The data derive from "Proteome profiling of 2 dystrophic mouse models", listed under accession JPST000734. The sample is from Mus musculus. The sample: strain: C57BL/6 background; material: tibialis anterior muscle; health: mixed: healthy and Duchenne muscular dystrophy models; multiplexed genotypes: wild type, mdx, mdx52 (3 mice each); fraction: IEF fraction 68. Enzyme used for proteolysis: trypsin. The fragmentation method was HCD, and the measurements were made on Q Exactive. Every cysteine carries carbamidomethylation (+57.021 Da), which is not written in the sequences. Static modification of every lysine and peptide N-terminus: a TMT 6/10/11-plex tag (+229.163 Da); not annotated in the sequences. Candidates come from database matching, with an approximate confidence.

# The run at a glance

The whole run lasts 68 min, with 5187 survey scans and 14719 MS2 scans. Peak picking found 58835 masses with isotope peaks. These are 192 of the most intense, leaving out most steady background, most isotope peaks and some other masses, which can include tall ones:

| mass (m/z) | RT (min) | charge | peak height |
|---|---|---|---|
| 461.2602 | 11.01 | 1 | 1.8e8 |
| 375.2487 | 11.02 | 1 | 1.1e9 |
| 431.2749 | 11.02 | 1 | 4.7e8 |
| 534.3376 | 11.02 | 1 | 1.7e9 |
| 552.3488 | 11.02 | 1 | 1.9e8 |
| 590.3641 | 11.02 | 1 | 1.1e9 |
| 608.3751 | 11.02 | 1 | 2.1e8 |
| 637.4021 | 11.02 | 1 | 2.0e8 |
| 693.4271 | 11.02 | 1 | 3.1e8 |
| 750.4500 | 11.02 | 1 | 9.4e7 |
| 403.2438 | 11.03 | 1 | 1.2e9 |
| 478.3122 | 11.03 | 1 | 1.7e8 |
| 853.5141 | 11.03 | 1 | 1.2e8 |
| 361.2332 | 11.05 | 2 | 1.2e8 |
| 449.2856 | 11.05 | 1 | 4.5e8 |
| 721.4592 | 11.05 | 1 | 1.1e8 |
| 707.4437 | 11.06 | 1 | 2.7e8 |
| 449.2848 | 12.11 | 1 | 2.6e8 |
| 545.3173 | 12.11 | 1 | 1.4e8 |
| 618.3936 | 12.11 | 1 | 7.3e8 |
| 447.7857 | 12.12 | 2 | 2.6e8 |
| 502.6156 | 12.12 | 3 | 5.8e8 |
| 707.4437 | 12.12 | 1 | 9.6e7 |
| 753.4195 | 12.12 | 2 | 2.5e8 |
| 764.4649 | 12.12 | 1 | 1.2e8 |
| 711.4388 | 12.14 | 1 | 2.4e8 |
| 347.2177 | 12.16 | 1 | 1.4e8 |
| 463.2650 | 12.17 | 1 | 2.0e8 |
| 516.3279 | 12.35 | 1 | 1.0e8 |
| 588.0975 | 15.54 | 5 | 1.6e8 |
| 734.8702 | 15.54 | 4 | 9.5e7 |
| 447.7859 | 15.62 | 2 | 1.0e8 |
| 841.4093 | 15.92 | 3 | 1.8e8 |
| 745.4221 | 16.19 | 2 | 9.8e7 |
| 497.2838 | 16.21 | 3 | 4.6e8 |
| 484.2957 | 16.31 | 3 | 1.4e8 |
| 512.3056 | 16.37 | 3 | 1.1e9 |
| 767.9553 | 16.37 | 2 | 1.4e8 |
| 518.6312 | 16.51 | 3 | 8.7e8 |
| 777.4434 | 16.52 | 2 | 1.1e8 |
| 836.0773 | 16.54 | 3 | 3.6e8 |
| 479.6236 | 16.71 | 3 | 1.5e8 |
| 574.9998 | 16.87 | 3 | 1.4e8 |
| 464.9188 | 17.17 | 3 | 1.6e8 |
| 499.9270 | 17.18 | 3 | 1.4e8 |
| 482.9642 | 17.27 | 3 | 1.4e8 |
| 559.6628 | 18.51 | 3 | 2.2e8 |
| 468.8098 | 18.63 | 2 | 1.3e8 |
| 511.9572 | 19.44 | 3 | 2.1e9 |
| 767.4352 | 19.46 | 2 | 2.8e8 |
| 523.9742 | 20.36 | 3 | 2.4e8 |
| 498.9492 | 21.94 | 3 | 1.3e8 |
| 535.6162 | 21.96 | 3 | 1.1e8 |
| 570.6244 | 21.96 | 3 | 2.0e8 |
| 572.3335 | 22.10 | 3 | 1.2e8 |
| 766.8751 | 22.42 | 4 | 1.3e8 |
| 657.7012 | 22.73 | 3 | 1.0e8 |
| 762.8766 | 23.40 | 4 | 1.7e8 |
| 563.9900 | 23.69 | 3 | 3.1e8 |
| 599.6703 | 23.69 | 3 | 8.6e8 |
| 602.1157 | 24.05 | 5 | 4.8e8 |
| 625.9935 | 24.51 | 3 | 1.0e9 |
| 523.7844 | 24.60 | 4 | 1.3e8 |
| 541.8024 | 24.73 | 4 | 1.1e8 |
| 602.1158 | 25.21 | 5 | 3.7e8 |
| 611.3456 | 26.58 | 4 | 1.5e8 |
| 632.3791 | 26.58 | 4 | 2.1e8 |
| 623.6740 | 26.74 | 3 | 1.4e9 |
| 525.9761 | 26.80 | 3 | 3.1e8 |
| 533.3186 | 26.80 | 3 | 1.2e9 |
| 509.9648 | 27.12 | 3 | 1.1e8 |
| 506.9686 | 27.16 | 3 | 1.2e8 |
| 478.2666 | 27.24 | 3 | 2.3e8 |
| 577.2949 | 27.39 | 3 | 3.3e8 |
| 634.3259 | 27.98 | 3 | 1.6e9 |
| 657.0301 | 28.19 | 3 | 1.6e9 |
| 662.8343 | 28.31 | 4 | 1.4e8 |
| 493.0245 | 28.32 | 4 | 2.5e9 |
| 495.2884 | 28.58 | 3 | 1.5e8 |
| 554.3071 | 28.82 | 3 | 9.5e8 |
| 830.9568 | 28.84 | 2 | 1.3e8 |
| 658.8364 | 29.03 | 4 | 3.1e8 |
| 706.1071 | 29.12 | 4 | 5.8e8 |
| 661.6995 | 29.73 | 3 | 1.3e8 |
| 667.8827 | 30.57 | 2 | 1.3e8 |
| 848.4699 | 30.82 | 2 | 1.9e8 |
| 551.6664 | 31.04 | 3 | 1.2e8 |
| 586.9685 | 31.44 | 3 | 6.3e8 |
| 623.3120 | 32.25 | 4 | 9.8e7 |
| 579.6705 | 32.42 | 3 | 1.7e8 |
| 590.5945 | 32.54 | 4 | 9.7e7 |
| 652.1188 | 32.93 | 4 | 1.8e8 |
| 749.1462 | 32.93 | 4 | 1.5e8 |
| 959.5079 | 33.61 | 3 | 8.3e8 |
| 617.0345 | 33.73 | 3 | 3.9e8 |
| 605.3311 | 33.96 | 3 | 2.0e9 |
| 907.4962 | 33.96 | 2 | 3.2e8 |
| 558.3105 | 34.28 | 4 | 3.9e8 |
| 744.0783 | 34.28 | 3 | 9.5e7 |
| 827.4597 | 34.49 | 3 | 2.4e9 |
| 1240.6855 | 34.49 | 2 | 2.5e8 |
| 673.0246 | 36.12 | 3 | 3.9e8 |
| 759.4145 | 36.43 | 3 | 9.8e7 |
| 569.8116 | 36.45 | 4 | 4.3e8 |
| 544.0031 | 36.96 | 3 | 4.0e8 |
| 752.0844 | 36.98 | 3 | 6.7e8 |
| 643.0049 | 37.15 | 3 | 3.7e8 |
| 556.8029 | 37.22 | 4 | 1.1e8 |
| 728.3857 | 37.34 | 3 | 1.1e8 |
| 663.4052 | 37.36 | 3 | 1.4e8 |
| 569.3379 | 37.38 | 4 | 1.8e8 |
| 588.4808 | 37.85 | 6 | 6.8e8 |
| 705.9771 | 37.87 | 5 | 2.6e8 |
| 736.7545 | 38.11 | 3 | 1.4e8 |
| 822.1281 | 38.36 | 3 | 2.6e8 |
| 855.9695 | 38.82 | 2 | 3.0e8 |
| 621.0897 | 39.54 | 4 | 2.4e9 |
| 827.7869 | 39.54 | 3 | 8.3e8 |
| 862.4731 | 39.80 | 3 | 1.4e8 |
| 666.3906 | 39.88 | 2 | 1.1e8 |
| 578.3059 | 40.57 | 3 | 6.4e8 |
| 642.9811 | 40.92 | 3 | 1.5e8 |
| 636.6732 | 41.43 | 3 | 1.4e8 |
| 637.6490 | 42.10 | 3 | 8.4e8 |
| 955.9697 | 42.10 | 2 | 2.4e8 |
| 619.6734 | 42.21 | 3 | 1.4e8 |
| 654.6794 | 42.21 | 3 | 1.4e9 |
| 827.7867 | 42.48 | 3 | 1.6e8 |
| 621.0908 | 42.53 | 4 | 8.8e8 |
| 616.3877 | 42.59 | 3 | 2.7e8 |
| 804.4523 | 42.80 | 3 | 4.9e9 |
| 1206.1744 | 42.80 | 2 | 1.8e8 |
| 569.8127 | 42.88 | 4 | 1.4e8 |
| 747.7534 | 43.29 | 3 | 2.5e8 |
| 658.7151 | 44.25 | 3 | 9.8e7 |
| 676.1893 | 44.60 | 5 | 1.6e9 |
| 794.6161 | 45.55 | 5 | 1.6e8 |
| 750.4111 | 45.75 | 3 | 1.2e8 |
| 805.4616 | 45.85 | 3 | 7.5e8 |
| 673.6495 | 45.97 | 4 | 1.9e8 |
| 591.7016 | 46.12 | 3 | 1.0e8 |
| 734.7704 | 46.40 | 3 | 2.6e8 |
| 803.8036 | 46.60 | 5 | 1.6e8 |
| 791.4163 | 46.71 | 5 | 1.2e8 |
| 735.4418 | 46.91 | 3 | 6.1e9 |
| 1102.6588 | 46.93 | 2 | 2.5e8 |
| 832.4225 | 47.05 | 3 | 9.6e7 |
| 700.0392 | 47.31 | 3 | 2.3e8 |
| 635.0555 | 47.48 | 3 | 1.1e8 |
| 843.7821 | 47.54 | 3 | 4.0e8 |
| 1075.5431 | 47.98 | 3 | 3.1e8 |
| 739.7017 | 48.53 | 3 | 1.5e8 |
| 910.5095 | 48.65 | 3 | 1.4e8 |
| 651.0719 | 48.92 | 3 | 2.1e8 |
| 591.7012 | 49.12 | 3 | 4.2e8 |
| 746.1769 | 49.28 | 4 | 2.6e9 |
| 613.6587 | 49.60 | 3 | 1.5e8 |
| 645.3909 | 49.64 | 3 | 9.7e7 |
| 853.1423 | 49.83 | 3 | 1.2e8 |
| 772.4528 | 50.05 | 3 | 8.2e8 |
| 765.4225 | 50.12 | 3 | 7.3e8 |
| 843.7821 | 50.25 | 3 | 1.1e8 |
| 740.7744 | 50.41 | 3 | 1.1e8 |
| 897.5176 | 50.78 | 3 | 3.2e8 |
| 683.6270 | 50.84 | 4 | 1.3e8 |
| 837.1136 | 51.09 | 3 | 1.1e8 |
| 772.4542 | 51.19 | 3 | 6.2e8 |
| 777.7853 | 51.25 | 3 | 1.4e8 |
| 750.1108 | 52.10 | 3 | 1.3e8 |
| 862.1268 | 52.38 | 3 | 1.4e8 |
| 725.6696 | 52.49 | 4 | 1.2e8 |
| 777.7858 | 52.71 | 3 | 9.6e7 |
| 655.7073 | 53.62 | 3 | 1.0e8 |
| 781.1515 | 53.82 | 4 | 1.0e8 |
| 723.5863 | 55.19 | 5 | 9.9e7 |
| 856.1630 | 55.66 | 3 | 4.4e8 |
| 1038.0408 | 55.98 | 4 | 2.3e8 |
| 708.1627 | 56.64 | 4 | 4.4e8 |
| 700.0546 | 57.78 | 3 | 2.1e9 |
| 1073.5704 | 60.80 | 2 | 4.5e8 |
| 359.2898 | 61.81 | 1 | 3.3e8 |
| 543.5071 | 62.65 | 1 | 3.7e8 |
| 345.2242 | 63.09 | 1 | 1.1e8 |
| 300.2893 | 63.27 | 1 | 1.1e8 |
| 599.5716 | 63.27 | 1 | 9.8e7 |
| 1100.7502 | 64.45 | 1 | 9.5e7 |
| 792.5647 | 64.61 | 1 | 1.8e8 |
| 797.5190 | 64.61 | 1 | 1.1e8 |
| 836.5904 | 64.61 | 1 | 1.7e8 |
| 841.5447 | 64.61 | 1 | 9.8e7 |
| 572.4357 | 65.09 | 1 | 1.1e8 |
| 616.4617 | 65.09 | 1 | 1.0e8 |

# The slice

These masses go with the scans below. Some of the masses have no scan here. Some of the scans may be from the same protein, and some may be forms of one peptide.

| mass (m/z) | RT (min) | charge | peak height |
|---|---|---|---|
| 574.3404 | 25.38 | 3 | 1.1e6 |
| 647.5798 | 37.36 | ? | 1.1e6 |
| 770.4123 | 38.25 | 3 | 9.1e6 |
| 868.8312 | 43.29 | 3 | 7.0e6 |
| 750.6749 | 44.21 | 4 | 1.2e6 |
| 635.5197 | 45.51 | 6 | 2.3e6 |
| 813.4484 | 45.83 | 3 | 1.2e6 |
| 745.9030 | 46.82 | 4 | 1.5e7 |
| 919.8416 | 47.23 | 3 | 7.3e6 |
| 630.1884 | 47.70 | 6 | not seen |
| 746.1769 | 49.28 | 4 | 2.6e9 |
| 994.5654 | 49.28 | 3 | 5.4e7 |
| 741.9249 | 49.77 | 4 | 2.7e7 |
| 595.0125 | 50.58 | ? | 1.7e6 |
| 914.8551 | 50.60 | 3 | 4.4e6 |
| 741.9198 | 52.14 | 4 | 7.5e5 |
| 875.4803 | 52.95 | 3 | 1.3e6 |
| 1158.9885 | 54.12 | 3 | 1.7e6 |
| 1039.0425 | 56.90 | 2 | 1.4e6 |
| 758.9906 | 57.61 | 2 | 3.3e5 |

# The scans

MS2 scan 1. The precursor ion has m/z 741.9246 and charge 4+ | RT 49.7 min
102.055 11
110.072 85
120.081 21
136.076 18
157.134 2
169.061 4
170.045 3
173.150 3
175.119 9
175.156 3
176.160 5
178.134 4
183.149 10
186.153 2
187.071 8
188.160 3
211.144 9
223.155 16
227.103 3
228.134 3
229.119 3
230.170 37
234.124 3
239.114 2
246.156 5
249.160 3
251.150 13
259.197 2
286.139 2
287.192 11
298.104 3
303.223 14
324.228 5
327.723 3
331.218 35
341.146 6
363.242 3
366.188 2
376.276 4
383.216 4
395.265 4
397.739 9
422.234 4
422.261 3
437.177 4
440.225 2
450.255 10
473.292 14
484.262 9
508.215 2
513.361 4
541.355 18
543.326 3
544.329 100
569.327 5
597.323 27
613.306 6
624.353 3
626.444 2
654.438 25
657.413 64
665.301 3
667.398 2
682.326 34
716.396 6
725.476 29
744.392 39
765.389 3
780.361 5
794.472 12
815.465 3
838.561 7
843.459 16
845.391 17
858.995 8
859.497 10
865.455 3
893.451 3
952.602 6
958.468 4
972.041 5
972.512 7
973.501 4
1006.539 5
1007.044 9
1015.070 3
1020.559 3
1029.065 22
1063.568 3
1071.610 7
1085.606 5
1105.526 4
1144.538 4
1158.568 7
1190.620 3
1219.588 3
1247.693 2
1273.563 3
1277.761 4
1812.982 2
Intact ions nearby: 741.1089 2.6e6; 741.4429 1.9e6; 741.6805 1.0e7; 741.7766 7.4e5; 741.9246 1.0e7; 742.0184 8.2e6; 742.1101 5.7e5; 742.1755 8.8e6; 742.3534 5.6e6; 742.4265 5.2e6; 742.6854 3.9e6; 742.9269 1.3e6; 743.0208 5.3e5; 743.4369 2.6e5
Explained peaks: -
Call: none found

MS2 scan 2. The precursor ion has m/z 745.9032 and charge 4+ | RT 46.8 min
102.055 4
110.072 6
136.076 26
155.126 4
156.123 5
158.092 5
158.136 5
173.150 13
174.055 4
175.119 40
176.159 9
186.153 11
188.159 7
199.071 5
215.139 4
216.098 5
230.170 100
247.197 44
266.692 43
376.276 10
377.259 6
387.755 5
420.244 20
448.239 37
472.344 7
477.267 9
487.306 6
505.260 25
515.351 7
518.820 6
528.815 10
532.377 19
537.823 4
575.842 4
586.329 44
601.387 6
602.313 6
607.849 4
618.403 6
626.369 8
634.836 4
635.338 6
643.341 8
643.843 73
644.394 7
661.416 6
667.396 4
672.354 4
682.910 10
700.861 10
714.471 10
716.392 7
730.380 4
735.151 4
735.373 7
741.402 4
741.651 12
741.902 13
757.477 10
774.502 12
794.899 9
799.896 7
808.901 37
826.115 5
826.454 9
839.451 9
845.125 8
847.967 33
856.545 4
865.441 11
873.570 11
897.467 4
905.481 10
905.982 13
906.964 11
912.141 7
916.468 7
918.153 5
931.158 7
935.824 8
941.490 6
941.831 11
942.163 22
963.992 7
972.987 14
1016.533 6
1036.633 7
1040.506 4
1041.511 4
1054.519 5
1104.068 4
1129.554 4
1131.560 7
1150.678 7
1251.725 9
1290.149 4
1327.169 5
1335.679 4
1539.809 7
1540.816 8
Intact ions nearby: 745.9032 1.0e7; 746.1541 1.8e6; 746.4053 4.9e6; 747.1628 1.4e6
Explained peaks: 175.12 y1 +R, 532.38 y2 +K, 266.69 y2++, 661.42 y3 +E, 774.50 y4 +L, 387.76 y4++, 873.57 y5 +V, 1036.63 y6 +Y, 518.82 y6++, 1150.68 y7 +N, 575.84 y7++, 1251.73 y8 +T, 626.37 y8++, 682.91 y9++ +I, 847.97 y13++, 905.48 y14++ +D, 826.12 y18+++, 845.13 y19+++ +G, 448.24 b1 +W[+31.9898], 505.26 b2 +G, 602.31 b3 +P, 528.82 b5++ +PK, 586.33 b6++ +D, 643.84 b7++ +D, 672.35 b8++ +G, 700.86 b9++ +G, 808.90 b11++ +SE, 865.44 b12++ +I, 972.99 b14++ +TN, 1054.52 b15++ +Y, 158.09 y1-NH3, 515.35 y2-NH3, 644.39 y3-NH3, 757.48 y4-NH3, 856.55 y5-NH3, 839.45 y13-NH3++, 634.84 b7-H2O++, 735.37 b10-H2O++, 799.90 b11-H2O++, 906.96 b13-H2O++, 420.24 a1, 477.27 a2, 741.40 precursor-H2O++++, 741.65 precursor-NH3++++, 215.14 IT internal, 216.10 TN internal, 487.31 EK internal, 667.40 PPKD internal, 102.06 imm. E, 136.08 imm. Y, 230.17 whole tag, 635.34 b7-H2O++ isotope, 741.90 precursor-NH3++++ isotope, 826.45 y18+++ isotope, 905.98 y14++ isotope
Call: W[+31.9898]GPPKDDGGSEITNYVLEKR
Conf.: 90%

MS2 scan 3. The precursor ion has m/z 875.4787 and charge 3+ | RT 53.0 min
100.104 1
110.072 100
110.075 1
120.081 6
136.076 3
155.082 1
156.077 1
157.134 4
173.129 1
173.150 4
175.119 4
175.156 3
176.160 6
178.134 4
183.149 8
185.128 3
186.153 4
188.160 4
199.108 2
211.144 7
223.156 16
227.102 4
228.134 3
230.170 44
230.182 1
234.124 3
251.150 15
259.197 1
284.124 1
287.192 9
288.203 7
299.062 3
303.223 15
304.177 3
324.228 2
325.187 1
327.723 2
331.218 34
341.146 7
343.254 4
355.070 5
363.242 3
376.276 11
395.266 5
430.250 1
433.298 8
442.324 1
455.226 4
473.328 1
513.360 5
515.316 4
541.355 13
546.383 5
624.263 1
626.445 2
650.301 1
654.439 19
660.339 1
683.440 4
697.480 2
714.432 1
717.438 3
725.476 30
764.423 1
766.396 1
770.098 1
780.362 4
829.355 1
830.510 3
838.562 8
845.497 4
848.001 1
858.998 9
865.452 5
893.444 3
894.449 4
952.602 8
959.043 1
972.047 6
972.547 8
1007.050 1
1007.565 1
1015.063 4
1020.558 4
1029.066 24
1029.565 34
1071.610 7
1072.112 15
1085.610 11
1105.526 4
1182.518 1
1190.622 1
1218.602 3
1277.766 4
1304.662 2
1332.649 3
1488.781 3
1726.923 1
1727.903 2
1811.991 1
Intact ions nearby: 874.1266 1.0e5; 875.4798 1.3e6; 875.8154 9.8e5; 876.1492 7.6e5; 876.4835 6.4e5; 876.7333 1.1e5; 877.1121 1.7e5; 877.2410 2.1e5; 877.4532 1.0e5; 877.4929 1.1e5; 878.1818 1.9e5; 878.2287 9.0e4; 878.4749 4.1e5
Explained peaks: 455.23 y4, 331.22 b1 +T, 541.36 b3 +PI, 654.44 b4 +L, 725.48 b5 +A, 838.56 b6 +I, 952.60 b7 +N, 1277.77 b10 +PID, 717.44 b11++ +R, 859.00 b14++ +PGE, 972.05 b16++ +PE, 1029.07 b17++ +N, 1085.61 b18++ +L, 1020.56 b17-NH3++, 303.22 a1, 513.36 a3, 626.45 a4, 697.48 a5, 155.08 PG internal, 157.13 LA-CO internal, 183.15 PI-CO internal, 185.13 LA internal, 199.11 EP-CO internal, 211.14 PI internal, 223.16 LH-CO internal, 227.10 EP internal, 228.13 IN internal, 251.15 LH internal, 284.12 PGE internal, 324.23 PIL internal, 325.19 INP internal, 341.15 PEN internal, 395.27 PILA internal, 624.26 PGEPEN internal, 110.07 imm. H, 230.17 whole tag, 972.55 b16++ isotope, 1029.57 b17++ isotope
Call: TPILAINPIDRPGEPENLHIAD
Conf.: 99%

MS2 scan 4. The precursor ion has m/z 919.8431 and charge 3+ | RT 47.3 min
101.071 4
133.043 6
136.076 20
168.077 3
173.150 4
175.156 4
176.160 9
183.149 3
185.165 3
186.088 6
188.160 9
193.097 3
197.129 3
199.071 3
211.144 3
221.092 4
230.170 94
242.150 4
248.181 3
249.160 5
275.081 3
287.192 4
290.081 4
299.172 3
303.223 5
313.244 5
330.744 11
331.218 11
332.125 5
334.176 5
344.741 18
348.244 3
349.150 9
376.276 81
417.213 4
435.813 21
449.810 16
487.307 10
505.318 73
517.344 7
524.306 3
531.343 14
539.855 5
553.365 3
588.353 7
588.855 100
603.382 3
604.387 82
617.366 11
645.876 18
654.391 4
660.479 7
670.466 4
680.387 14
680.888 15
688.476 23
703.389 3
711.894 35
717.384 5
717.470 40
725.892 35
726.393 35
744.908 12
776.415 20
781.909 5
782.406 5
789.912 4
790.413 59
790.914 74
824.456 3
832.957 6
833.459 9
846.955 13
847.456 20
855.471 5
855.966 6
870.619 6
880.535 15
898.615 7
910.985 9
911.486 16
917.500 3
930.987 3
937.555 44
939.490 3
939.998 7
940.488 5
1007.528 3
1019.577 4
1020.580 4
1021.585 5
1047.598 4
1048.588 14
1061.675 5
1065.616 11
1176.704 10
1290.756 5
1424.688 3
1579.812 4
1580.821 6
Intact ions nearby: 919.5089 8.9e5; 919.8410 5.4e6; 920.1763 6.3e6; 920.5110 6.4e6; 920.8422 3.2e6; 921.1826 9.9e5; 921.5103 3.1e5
Explained peaks: 376.28 y1 +K, 505.32 y2 +E, 604.39 y3 +V, 717.47 y4 +I, 880.54 y5 +Y, 937.56 y6 +G, 1065.62 y7 +Q, 331.22 b1 +T, 688.48 b2 +K, 344.74 b2++, 898.62 b4 +PI, 449.81 b4++, 1061.68 b5 +Y, 531.34 b5++, 1176.70 b6 +D, 588.86 b6++, 617.37 b7++ +G, 1290.76 b8 +G, 645.88 b8++, 725.89 b9++ +C, 1579.81 b10 +E, 790.41 b10++, 846.96 b11++ +I, 910.99 b12++ +Q, 939.49 b13++ +G, 487.31 y2-H2O, 1047.60 y7-H2O, 1048.59 y7-NH3, 524.31 y7-H2O++, 782.41 y12-H2O++, 670.47 b2-H2O, 717.38 b9-NH3++, 930.99 b13-NH3++, 303.22 a1, 660.48 a2, 870.62 a4, 183.15 PI-CO internal, 186.09 QG internal, 193.10 GY-CO internal, 211.14 PI internal, 221.09 GY internal, 242.15 IQ internal, 275.08 GGC internal, 290.08 CE internal, 299.17 IQG internal, 334.18 GYI internal, 349.15 QGY internal, 101.07 imm. Q, 133.04 imm. C(cam), 136.08 imm. Y, 230.17 whole tag, 726.39 b9++ isotope, 790.91 b10++ isotope, 847.46 b11++ isotope, 911.49 b12++ isotope, 1580.82 b10 isotope
Call: TKPIYDGGCEIQGYIVEK
Conf.: 99%

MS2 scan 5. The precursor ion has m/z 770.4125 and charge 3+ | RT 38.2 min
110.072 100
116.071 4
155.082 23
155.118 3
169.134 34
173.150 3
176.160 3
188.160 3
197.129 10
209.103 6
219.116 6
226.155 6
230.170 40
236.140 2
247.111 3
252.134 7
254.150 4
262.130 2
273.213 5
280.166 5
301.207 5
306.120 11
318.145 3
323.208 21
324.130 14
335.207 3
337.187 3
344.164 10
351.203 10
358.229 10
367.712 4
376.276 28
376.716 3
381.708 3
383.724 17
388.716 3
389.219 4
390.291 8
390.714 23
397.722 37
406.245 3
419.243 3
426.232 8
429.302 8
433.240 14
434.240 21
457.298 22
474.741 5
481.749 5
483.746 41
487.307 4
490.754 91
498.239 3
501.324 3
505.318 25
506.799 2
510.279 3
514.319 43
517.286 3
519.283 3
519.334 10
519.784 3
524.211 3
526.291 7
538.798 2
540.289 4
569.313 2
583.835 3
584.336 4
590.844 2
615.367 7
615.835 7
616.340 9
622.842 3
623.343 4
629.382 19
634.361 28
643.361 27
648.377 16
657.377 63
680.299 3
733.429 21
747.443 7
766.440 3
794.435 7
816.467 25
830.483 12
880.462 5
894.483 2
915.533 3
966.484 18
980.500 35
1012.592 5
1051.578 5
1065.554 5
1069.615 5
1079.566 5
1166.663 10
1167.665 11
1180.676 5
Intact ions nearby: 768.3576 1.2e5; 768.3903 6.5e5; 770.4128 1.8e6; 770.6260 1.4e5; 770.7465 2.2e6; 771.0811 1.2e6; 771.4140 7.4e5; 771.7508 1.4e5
Explained peaks: 376.28 y1 +K, 505.32 y2 +E, 634.36 y3 +E, 733.43 y4 +V, 880.46 y5 +M[+15.9949], 538.80 y7++ +PV, 615.84 y9++ +PG, 301.21 b1 +A, 358.23 b2 +G, 457.30 b3 +V, 514.32 b4 +G, 657.38 b5 +E[+14.0157], 794.44 b6 +H, 397.72 b6++, 433.24 b7++ +A, 980.50 b8 +D, 490.75 b8++, 1079.57 b9 +V, 540.29 b9++, 487.31 y2-H2O, 816.47 y5-CH4SO, 915.53 y6-CH4SO, 1012.59 y7-CH4SO, 506.80 y7-CH4SO++, 1069.62 y8-CH4SO, 1166.66 y9-CH4SO, 583.84 y9-CH4SO++, 388.72 b6-H2O++, 481.75 b8-H2O++, 273.21 a1, 429.30 a3, 629.38 a5, 766.44 a6, 1051.58 a9, 155.08 PG internal, 169.13 VP-CO internal, 197.13 VP internal, 209.10 HA internal, 219.12 VM[+15.9949]-CO internal, 247.11 VM[+15.9949] internal, 252.13 PGP internal, 254.15 VPG internal, 324.13 HAD internal, 344.16 PVM[+15.9949] internal, 351.20 VPGP internal, 498.24 PGPVM[+15.9949] internal, 110.07 imm. H, 230.17 whole tag, 584.34 y9-CH4SO++ isotope, 616.34 y9++ isotope, 1167.67 y9-CH4SO isotope
Call: AGVGE[+14.0157]HADVPGPVM[+15.9949]VEEK
Conf.: 90%

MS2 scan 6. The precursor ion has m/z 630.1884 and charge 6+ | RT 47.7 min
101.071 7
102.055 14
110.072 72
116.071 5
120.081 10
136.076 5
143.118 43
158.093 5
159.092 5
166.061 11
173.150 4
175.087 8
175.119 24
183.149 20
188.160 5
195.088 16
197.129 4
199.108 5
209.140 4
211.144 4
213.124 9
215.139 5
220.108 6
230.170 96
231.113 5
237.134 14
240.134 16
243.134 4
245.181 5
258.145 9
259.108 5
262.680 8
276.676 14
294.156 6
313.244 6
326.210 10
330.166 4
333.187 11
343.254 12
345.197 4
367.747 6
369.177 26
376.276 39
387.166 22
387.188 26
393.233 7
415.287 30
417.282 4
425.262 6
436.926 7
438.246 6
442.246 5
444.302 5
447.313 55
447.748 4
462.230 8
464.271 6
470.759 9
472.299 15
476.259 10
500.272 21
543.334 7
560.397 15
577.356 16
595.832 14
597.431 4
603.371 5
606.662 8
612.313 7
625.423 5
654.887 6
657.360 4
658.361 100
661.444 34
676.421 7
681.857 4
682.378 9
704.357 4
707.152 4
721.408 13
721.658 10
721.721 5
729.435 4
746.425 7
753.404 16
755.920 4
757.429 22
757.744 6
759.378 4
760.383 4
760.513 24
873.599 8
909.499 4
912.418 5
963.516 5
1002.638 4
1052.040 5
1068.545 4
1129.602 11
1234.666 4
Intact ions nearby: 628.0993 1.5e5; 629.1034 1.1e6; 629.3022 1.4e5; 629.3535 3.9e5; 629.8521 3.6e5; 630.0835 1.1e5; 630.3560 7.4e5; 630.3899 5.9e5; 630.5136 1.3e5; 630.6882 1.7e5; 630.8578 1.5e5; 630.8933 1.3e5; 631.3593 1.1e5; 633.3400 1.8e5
Explained peaks: 175.12 y1 +R, 333.19 y3 +SA, 462.23 y4 +E, 704.36 y6 +IE, 595.83 y8++ +KE, 681.86 y10++ +GD, 606.66 y13+++ +WLR, 1129.60 y17++, 753.40 y17+++, 1234.67 y19++ +PL, 343.25 b1 +L, 472.30 b2 +E, 543.33 b3 +A, 658.36 b4 +D, 757.43 b5 +V, 447.75 b6++ +H, 476.26 b7++ +G, 654.89 b8++ +K, 436.93 b8+++, 158.09 y1-NH3, 444.30 a2, 729.44 a5, 294.16 VHG internal, 625.42 GKPL internal, 102.06 imm. E, 110.07 imm. H, 159.09 imm. W, 230.17 whole tag
Call: LEADVHGKPLPTIEWLRGDKEIEESAR
Conf.: 99%

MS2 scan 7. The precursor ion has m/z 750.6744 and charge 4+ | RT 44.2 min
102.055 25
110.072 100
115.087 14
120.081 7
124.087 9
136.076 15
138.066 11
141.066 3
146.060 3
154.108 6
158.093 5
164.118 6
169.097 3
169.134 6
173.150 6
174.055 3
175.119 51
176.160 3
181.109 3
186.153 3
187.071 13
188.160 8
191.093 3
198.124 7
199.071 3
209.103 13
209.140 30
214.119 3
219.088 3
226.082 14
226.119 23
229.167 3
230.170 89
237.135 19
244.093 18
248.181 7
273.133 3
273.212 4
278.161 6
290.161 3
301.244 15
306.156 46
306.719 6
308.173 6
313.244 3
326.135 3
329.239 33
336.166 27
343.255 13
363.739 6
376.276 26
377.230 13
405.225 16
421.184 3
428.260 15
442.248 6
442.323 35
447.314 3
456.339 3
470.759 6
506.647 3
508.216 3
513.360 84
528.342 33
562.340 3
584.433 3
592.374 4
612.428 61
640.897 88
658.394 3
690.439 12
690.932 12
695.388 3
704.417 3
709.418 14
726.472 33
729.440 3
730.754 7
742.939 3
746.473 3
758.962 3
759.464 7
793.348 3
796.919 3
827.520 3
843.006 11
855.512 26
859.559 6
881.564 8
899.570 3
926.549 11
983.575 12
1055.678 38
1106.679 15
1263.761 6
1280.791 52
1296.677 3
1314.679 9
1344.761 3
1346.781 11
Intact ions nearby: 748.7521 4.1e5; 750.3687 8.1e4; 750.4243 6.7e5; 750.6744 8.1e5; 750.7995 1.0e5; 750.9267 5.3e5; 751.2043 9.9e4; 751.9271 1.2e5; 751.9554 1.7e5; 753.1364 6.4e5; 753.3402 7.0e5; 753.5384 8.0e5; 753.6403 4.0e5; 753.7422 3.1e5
Explained peaks: 175.12 y1 +R, 746.47 y4 +VKD, 859.56 y5 +L, 1055.68 y7 +PV, 528.34 y7++, 690.93 y10++ +VPE, 329.24 b1 +V, 442.32 b2 +L, 513.36 b3 +A, 612.43 b4 +V, 726.47 b5 +N, 855.51 b6 +E, 926.55 b7 +A, 983.58 b8 +G, 1314.68 b11 +ESD, 158.09 y1-NH3, 729.44 y4-NH3, 1263.76 y9-H2O, 1296.68 b11-H2O, 301.24 a1, 584.43 a4, 827.52 a6, 169.10 PA internal, 181.11 AH-CO internal, 187.07 GE internal, 209.10 AH internal, 209.14 HV-CO internal, 214.12 VN internal, 226.08 NE-H2O internal, 237.14 HV internal, 244.09 NE internal, 306.16 PAH internal, 308.17 AHV internal, 405.23 PAHV internal, 421.18 DPAH internal, 881.56 PVLVKD internal, 102.06 imm. E, 110.07 imm. H, 230.17 whole tag
Call: VLAVNEAGESDPAHVPEPVLVKDR
Conf.: 90%

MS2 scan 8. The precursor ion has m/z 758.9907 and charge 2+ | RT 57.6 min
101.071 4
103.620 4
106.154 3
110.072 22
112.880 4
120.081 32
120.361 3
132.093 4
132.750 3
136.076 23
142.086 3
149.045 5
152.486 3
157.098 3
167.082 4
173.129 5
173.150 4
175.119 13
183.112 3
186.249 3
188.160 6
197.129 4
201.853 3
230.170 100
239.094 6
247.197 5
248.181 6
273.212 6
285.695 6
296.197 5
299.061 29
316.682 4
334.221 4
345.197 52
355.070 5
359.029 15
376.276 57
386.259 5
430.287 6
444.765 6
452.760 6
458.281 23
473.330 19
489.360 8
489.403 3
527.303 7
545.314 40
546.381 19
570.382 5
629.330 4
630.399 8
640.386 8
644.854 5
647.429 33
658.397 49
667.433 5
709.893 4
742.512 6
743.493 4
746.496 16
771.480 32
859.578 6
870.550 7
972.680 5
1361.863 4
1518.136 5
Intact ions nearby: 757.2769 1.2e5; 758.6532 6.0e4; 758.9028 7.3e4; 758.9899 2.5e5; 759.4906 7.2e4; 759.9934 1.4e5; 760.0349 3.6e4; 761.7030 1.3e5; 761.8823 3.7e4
Explained peaks: 376.28 y1 +K, 489.36 y2 +L, 546.38 y3 +G, 647.43 y4 +T, 746.50 y5 +V, 859.58 y6 +I, 345.20 b1 +D, 458.28 b2 +L, 545.31 b3 +S, 658.40 b4 +L, 771.48 b5 +I, 870.55 b6 +V, 630.40 y4-NH3, 527.30 b3-H2O, 640.39 b4-H2O, 230.17 whole tag
Call: DLSLIVTGLK
Conf.: 99%

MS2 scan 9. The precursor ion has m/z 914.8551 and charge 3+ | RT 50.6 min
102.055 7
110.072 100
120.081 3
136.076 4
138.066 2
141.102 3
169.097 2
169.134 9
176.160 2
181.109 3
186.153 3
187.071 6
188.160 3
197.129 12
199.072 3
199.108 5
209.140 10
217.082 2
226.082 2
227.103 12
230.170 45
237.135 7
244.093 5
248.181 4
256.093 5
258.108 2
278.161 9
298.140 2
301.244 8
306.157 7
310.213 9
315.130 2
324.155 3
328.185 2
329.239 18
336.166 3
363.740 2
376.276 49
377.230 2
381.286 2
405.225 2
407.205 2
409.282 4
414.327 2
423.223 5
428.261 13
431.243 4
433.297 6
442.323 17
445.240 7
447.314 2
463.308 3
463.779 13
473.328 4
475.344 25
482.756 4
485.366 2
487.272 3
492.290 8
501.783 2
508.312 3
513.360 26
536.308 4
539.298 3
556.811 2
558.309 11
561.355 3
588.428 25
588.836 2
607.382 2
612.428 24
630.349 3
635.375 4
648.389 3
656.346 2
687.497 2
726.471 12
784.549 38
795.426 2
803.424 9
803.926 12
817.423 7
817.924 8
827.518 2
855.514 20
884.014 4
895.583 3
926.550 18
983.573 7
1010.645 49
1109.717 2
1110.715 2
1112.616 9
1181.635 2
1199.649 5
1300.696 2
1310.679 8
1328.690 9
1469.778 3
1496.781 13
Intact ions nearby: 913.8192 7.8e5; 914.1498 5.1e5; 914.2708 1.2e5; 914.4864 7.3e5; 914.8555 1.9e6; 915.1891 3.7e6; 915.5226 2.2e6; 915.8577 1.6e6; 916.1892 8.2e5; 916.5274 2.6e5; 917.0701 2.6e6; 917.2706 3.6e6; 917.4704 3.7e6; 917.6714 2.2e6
Explained peaks: -
Call: unidentified

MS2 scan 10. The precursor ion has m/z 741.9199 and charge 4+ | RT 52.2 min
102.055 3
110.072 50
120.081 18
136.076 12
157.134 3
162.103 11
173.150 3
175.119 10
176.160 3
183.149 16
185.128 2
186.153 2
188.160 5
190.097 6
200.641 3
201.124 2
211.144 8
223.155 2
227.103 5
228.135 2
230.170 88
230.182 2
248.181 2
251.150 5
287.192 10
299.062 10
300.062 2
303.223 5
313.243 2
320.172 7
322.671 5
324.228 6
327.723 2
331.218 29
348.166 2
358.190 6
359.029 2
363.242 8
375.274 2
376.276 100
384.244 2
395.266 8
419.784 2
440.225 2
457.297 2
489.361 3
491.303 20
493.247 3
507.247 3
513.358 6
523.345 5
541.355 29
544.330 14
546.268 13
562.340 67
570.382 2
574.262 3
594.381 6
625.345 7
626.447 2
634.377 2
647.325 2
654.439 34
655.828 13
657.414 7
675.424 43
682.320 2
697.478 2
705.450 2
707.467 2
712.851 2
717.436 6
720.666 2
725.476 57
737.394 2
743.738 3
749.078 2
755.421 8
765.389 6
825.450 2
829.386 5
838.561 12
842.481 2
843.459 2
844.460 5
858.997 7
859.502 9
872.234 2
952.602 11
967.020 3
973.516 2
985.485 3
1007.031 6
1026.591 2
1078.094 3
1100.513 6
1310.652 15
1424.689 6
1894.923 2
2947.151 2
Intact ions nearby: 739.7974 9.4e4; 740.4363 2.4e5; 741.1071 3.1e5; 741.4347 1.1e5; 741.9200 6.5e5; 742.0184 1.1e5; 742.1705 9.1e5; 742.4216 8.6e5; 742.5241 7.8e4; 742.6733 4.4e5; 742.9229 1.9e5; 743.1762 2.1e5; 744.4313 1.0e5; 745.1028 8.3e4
Relative to scan 3, this peptide measures about 340.24 Da heavier. The peaks in common include that scan's b1, b3, b4, b5, b6, b7, b11++ and b14++.
Explained peaks: 376.28 y1 +K, 491.30 y2 +D, 562.34 y3 +A, 675.42 y4 +I, 844.46 y13++, 1007.03 y16++ +PID, 331.22 b1 +T, 541.36 b3 +PI, 654.44 b4 +L, 725.48 b5 +A, 838.56 b6 +I, 952.60 b7 +N, 717.44 b11++, 859.00 b14++ +PGE, 544.33 y3-H2O, 657.41 y4-H2O, 523.35 b3-H2O, 707.47 b5-H2O, 303.22 a1, 513.36 a3, 626.45 a4, 697.48 a5, 157.13 LA-CO internal, 183.15 PI-CO internal, 185.13 LA internal, 211.14 PI internal, 223.16 LH-CO internal, 227.10 EP internal, 228.14 IN internal, 251.15 LH internal, 324.23 PIL internal, 348.17 N[-17.0265]LH internal, 395.27 PILA internal, 440.23 RPGE internal, 574.26 PEN[-17.0265]LH internal, 102.06 imm. E, 110.07 imm. H, 230.17 whole tag, 859.50 b14++ isotope
Call: TPILAINPIDRPGEPEN[-17.0265]LHIADK
Conf.: 70%

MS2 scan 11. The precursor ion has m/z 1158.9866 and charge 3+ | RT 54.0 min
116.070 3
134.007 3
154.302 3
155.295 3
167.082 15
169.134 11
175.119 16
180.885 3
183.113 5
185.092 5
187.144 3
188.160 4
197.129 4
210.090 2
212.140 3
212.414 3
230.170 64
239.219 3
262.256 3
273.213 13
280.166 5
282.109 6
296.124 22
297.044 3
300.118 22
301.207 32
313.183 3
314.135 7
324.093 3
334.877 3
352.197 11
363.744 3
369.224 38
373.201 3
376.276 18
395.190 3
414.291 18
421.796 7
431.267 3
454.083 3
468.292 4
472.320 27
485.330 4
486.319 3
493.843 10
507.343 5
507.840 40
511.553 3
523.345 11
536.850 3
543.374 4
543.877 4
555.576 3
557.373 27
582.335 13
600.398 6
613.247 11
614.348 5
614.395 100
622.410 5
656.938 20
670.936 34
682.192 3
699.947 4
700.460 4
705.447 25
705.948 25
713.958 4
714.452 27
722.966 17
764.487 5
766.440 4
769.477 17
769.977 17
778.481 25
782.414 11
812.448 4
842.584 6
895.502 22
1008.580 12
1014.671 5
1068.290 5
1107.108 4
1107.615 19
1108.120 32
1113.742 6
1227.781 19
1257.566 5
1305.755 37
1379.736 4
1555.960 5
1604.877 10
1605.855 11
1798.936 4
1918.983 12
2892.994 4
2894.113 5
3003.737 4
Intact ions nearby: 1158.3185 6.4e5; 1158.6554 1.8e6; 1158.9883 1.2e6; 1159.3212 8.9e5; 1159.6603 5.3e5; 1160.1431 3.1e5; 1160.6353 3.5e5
Explained peaks: 175.12 y1 +R, 369.22 y3 +PP, 468.29 y4 +V, 582.34 y5 +N, 782.41 y7 +AE, 895.50 y8 +L, 1008.58 y9 +I, 1305.76 y12 +PVT, 1604.88 y15 +PSD, 301.21 b1 +A, 414.29 b2 +I, 485.33 b3 +A, 842.58 b4 +K, 421.80 b4++, 472.32 b5++ +T, 1014.67 b6 +A, 507.84 b6++, 1113.74 b7 +V, 557.37 b7++, 1227.78 b8 +N, 614.40 b8++, 670.94 b9++ +I, 714.45 b10++ +S, 1555.96 b11 +Q, 778.48 b11++, 352.20 y3-NH3, 705.45 b10-H2O++, 769.48 b11-H2O++, 769.98 b11-NH3++, 273.21 a1, 167.08 PS-H2O internal, 169.13 PV-CO internal, 185.09 PS internal, 197.13 PV internal, 282.11 PSD-H2O internal, 296.12 PSE-H2O internal, 300.12 PSD internal, 314.14 PSE internal, 613.25 PSEPSD internal, 230.17 whole tag, 705.95 b10-H2O++ isotope
Call: AIAKTAVNISQPSEPSDPVTILAENVPPR selected as M+2
Conf.: 99%

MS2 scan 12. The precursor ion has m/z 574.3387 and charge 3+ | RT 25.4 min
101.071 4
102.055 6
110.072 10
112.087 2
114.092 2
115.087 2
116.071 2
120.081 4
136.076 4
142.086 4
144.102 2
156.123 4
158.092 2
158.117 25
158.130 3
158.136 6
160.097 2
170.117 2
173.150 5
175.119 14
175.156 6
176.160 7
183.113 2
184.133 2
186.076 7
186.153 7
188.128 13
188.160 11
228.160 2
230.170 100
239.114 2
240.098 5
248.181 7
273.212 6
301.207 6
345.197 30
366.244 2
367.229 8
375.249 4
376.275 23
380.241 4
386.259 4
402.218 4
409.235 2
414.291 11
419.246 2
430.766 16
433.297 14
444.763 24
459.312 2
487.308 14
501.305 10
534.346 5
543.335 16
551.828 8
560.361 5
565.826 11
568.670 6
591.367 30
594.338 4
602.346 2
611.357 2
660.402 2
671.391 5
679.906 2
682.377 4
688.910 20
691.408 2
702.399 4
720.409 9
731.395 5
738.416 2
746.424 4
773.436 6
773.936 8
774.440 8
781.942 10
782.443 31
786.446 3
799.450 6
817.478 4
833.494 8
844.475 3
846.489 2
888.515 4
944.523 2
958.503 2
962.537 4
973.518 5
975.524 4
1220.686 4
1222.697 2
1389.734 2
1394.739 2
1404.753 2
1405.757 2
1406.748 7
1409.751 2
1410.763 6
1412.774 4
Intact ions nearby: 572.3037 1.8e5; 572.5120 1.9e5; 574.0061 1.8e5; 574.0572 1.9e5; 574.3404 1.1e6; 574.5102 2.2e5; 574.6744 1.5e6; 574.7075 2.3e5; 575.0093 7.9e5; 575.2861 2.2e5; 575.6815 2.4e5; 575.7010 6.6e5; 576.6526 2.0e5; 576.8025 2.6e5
Explained peaks: 376.28 y1 +K, 433.30 y2 +G, 534.35 y3 +T, 591.37 y4 +G, 720.41 y5 +E, 833.49 y6 +L, 962.54 y7 +E, 660.40 y8++ +K, 688.91 y9++ +G, 345.20 b1 +D, 402.22 b2 +G, 380.24 b3++ +K, 888.52 b4 +E, 444.76 b4++, 501.31 b5++ +L, 565.83 b6++ +E, 594.34 b7++ +G, 702.40 y5-H2O, 944.52 y7-H2O, 679.91 y9-H2O++, 568.67 precursor-NH3+++, 102.06 imm. E, 230.17 whole tag
Call: DGKELEGTGK
Conf.: 99%

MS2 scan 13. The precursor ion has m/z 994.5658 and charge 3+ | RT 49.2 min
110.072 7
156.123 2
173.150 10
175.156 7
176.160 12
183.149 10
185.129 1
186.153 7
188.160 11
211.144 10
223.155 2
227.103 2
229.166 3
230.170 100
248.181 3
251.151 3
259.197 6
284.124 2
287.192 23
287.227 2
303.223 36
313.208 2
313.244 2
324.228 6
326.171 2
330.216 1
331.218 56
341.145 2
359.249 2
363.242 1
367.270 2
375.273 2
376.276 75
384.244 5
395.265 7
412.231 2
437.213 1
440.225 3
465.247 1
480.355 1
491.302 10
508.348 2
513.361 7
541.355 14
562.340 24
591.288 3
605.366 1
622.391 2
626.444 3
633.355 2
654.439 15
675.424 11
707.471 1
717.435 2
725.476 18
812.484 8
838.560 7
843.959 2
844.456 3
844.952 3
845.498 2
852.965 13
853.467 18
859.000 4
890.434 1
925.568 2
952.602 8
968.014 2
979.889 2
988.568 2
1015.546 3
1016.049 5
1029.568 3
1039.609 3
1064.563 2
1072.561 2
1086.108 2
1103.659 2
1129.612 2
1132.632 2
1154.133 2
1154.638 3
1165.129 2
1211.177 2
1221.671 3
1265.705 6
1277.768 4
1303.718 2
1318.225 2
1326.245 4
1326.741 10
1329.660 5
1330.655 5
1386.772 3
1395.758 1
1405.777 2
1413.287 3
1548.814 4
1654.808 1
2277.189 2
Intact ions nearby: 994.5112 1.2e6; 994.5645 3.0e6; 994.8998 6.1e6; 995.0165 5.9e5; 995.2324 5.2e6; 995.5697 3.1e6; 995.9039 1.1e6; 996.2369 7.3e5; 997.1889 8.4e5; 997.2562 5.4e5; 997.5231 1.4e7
Relative to scan 3, the neutral mass is about 357.26 Da heavier. Shared peaks include scan 3's b3, b4, b5, b6, b7, b10, b11++ and b14++. Shifted by that mass: scan 3's y4 to 812.48 (y5 here).
Explained peaks: 376.28 y1 +K, 491.30 y2 +D, 562.34 y3 +A, 675.42 y4 +I, 812.48 y5 +H, 925.57 y6 +L, 1039.61 y7 +N, 1265.71 y9 +PE, 633.36 y9++, 1548.81 y12 +PGE, 852.97 y13++ +R, 1015.55 y16++ +PID, 1072.56 y17++ +N, 1326.25 y22++, 331.22 b1 +T, 541.36 b3 +PI, 654.44 b4 +L, 725.48 b5 +A, 838.56 b6 +I, 952.60 b7 +N, 1277.77 b10 +PID, 717.44 b11++ +R, 859.00 b14++ +PGE, 1154.13 b19++, 1303.72 b22++ +IAD, 359.25 y1-NH3, 843.96 y13-H2O++, 844.46 y13-NH3++, 707.47 b5-H2O, 303.22 a1, 513.36 a3, 626.44 a4, 988.57 precursor-H2O+++, 183.15 PI-CO internal, 185.13 LA internal, 211.14 PI internal, 223.16 LH-CO internal, 227.10 EP internal, 251.15 LH internal, 284.12 PGE internal, 324.23 PIL internal, 326.17 PID internal, 341.15 PEN internal, 395.27 PILA internal, 437.21 HIAD internal, 440.23 RPGE internal, 508.35 PILAI internal, 591.29 PENLH internal, 622.39 PILAIN internal, 110.07 imm. H, 230.17 whole tag, 844.95 y13-NH3++ isotope, 853.47 y13++ isotope, 1016.05 y16++ isotope, 1154.64 b19++ isotope, 1326.74 y22++ isotope
Call: TPILAINPIDRPGEPENLHIADK
Conf.: 99%

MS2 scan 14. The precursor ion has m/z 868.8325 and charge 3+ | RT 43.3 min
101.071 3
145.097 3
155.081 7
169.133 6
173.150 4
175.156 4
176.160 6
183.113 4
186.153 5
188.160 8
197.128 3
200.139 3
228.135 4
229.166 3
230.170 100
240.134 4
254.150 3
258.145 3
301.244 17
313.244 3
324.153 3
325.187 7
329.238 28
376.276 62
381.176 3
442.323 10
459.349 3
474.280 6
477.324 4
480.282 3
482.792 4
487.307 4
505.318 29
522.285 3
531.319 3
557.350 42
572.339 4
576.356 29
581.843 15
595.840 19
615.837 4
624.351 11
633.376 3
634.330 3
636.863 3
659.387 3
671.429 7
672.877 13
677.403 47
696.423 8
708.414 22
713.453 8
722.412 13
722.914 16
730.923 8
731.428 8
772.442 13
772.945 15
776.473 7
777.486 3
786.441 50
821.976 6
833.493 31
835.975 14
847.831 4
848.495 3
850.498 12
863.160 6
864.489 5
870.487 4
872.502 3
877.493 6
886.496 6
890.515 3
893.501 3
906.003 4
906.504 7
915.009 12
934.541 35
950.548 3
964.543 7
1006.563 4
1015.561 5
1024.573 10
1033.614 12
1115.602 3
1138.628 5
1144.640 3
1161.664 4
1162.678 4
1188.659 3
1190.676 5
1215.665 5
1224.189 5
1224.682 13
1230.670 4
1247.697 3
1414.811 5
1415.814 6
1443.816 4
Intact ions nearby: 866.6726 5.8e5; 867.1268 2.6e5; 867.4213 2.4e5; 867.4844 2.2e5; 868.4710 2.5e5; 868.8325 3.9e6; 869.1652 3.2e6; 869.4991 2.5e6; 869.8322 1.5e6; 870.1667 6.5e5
Explained peaks: 376.28 y1 +K, 505.32 y2 +E, 576.36 y3 +A, 677.40 y4 +T, 776.47 y5 +V, 833.49 y6 +G, 934.54 y7 +T, 1033.61 y8 +V, 1161.66 y9 +Q, 1414.81 y12 +GPV, 1024.57 y18++, 1138.63 y20++ +LD, 329.24 b1 +V, 442.32 b2 +L, 557.35 b3 +D, 713.45 b4 +R, 482.79 b7++ +PGP, 531.32 b8++ +P, 1190.68 b9 +E, 595.84 b9++, 1247.70 b10 +G, 624.35 b10++, 672.88 b11++ +P, 1443.82 b12 +V, 722.41 b12++, 786.44 b13++ +Q, 835.98 b14++ +V, 886.50 b15++ +T, 915.01 b16++ +G, 964.54 b17++ +V, 487.31 y2-H2O, 659.39 y4-H2O, 1144.64 y9-NH3, 1015.56 y18-H2O++, 696.42 b4-NH3, 850.50 b6-NH3, 474.28 b7-NH3++, 1230.67 b10-NH3, 615.84 b10-NH3++, 877.49 b15-H2O++, 906.00 b16-H2O++, 906.50 b16-NH3++, 1006.56 b18-NH3++, 301.24 a1, 1162.68 a9, 1415.81 a12, 863.16 precursor-NH3+++, 155.08 PG internal, 169.13 PV-CO internal, 197.13 PV internal, 200.14 VQ-CO internal, 228.14 VQ internal, 240.13 VTG-H2O internal, 254.15 GPV internal, 258.15 VTG internal, 324.15 PPE internal, 325.19 PVQ internal, 381.18 GPPE internal, 101.07 imm. Q, 230.17 whole tag, 722.91 b12++ isotope
Call: VLDRPGPPEGPVQVTGVTAEK
Conf.: 99%

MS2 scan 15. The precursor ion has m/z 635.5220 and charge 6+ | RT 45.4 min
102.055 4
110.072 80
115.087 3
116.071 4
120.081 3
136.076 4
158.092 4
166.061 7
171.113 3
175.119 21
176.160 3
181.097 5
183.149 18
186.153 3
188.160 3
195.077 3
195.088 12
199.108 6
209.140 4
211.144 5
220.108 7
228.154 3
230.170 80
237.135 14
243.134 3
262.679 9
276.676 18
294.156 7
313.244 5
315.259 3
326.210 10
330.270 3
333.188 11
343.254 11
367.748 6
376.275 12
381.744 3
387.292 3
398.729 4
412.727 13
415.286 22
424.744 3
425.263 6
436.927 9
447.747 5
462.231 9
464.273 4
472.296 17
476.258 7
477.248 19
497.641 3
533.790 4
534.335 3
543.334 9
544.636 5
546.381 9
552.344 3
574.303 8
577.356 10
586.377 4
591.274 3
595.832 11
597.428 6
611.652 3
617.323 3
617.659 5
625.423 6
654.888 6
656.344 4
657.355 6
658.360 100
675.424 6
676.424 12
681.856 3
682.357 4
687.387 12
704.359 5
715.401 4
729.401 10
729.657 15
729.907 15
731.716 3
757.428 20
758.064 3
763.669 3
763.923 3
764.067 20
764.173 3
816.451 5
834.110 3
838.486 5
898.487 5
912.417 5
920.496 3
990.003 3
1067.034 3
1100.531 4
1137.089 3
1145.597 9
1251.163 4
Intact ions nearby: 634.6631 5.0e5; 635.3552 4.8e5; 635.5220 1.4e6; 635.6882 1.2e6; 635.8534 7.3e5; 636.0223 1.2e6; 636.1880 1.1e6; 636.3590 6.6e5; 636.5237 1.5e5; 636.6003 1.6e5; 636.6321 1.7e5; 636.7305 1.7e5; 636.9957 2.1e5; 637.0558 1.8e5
Against scan 6, the neutral mass is about 32.00 Da heavier. Recurring here: that scan's b8++, b8+++, y1, y3, y4, y6, y8++ and y10++. Moved by the same mass, divided by the ion's charge: that scan's y13+++ to 617.32, y17++ to 1145.60, y17+++ to 764.07.
Explained peaks: 175.12 y1 +R, 333.19 y3 +SA, 462.23 y4 +E, 591.27 y5 +E, 704.36 y6 +I, 595.83 y8++ +KE, 681.86 y10++ +GD, 816.45 y12++ +LR, 544.64 y12+++, 617.32 y13+++ +W[+31.9898], 990.00 y14++ +E, 731.72 y16+++ +TI, 1145.60 y17++ +P, 764.07 y17+++, 834.11 y19+++ +PL, 343.25 b1 +L, 472.30 b2 +E, 543.33 b3 +A, 658.36 b4 +D, 757.43 b5 +V, 447.75 b6++ +H, 476.26 b7++ +G, 654.89 b8++ +K, 436.93 b8+++, 158.09 y1-NH3, 1137.09 y17-NH3++, 315.26 a1, 171.11 PT-CO internal, 181.10 PT-H2O internal, 183.15 PL-CO internal, 195.09 HG internal, 199.11 PT internal, 209.14 VH-CO internal, 211.14 PL internal, 237.14 VH internal, 243.13 IE internal, 294.16 VHG internal, 387.29 GK-CO internal, 415.29 GK internal, 552.34 HGK internal, 625.42 GKPL internal, 102.06 imm. E, 110.07 imm. H, 230.17 whole tag, 617.66 y13+++ isotope, 682.36 y10++ isotope
Call: LEADVHGKPLPTIEW[+31.9898]LRGDKEIEESAR
Conf.: 85%

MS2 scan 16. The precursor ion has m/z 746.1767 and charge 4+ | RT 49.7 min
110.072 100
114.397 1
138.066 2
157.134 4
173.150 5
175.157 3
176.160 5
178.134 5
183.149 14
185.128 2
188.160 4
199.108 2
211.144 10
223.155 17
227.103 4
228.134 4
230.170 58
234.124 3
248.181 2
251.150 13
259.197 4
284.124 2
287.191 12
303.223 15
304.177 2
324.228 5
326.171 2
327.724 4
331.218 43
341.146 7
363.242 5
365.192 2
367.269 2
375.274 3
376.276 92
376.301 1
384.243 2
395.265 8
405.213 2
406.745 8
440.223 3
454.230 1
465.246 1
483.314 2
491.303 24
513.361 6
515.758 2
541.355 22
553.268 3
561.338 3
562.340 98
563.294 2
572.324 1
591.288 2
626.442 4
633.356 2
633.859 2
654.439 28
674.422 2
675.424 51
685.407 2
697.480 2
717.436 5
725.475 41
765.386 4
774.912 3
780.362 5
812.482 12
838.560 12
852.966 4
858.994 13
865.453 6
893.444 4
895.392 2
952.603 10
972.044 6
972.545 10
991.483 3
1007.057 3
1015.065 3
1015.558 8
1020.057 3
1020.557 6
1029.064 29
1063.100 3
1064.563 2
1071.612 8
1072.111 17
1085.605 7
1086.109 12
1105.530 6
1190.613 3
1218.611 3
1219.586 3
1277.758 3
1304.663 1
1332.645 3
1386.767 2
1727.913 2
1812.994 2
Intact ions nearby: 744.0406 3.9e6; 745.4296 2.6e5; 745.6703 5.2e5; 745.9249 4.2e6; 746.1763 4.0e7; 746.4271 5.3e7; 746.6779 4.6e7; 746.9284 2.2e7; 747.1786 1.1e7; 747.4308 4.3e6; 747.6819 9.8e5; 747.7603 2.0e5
The same neutral mass as scan 13, at another charge. Recurring here: scan 13's b14++, y1, y2, y3, y4, y5, y9++ and y13++.
Explained peaks: 376.28 y1 +K, 491.30 y2 +D, 562.34 y3 +A, 675.42 y4 +I, 812.48 y5 +H, 406.75 y5++, 633.36 y9++, 774.91 y12++ +PGE, 852.97 y13++ +R, 331.22 b1 +T, 541.36 b3 +PI, 654.44 b4 +L, 725.48 b5 +A, 838.56 b6 +I, 952.60 b7 +N, 1277.76 b10 +PID, 717.44 b11++ +R, 858.99 b14++ +PGE, 972.04 b16++ +PE, 1029.06 b17++ +N, 1085.61 b18++ +L, 1020.06 b17-H2O++, 1020.56 b17-NH3++, 303.22 a1, 513.36 a3, 626.44 a4, 697.48 a5, 157.13 LA-CO internal, 183.15 PI-CO internal, 185.13 LA internal, 199.11 EP-CO internal, 211.14 PI internal, 223.16 LH-CO internal, 227.10 EP internal, 228.13 IN internal, 251.15 LH internal, 284.12 PGE internal, 324.23 PIL internal, 326.17 PID internal, 341.15 PEN internal, 365.19 NLH internal, 395.27 PILA internal, 440.22 RPGE internal, 454.23 PENL internal, 591.29 PENLH internal, 110.07 imm. H, 230.17 whole tag, 633.86 y9++ isotope, 972.55 b16++ isotope, 1086.11 b18++ isotope
Call: TPILAINPIDRPGEPENLHIADK
Conf.: 99%

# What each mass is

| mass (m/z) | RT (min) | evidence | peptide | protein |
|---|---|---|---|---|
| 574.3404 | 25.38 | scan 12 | DGKELEGTGK | Ttn |
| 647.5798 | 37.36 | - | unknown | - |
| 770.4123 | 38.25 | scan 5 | AGVGE[+14.0157]HADVPGPVM[+15.9949]VEEK | Ttn |
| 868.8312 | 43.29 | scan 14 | VLDRPGPPEGPVQVTGVTAEK | Ttn |
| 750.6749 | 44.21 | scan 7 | VLAVNEAGESDPAHVPEPVLVKDR | Ttn |
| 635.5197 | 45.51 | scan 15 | LEADVHGKPLPTIEW[+31.9898]LRGDKEIEESAR | Ttn |
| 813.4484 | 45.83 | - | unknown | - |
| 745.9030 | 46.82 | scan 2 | W[+31.9898]GPPKDDGGSEITNYVLEKR | Ttn |
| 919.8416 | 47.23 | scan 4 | TKPIYDGGCEIQGYIVEK | Ttn |
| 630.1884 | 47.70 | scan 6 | LEADVHGKPLPTIEWLRGDKEIEESAR | Ttn |
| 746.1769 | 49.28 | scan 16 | TPILAINPIDRPGEPENLHIADK | Ttn |
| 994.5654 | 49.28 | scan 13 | TPILAINPIDRPGEPENLHIADK | Ttn |
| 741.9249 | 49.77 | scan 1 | unknown | - |
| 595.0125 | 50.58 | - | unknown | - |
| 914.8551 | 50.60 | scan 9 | unknown | - |
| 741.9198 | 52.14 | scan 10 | TPILAINPIDRPGEPEN[-17.0265]LHIADK (uncertain) | Ttn, if the peptide is right |
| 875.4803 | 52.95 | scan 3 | TPILAINPIDRPGEPENLHIAD | Ttn |
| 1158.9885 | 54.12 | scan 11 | AIAKTAVNISQPSEPSDPVTILAENVPPR selected as M+2 | Ttn |
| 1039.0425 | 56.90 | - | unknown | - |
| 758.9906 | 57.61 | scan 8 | DLSLIVTGLK | Ttn |

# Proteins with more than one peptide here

- Scans 2, 3, 4, 5, 6, 7, 8, 11, 12, 13, 14, 15 and 16: 11 peptides of Titin (Ttn, A2ASS6). These scans cover residues 18978-19001, 19879-19901, 20644-20653, 21055-21083, 21886-21905, 23287-23296, 24648-24665, 24708-24725, 25434-25460 and 25504-25524 of its 35213 residues. Scan 10 may belong here too.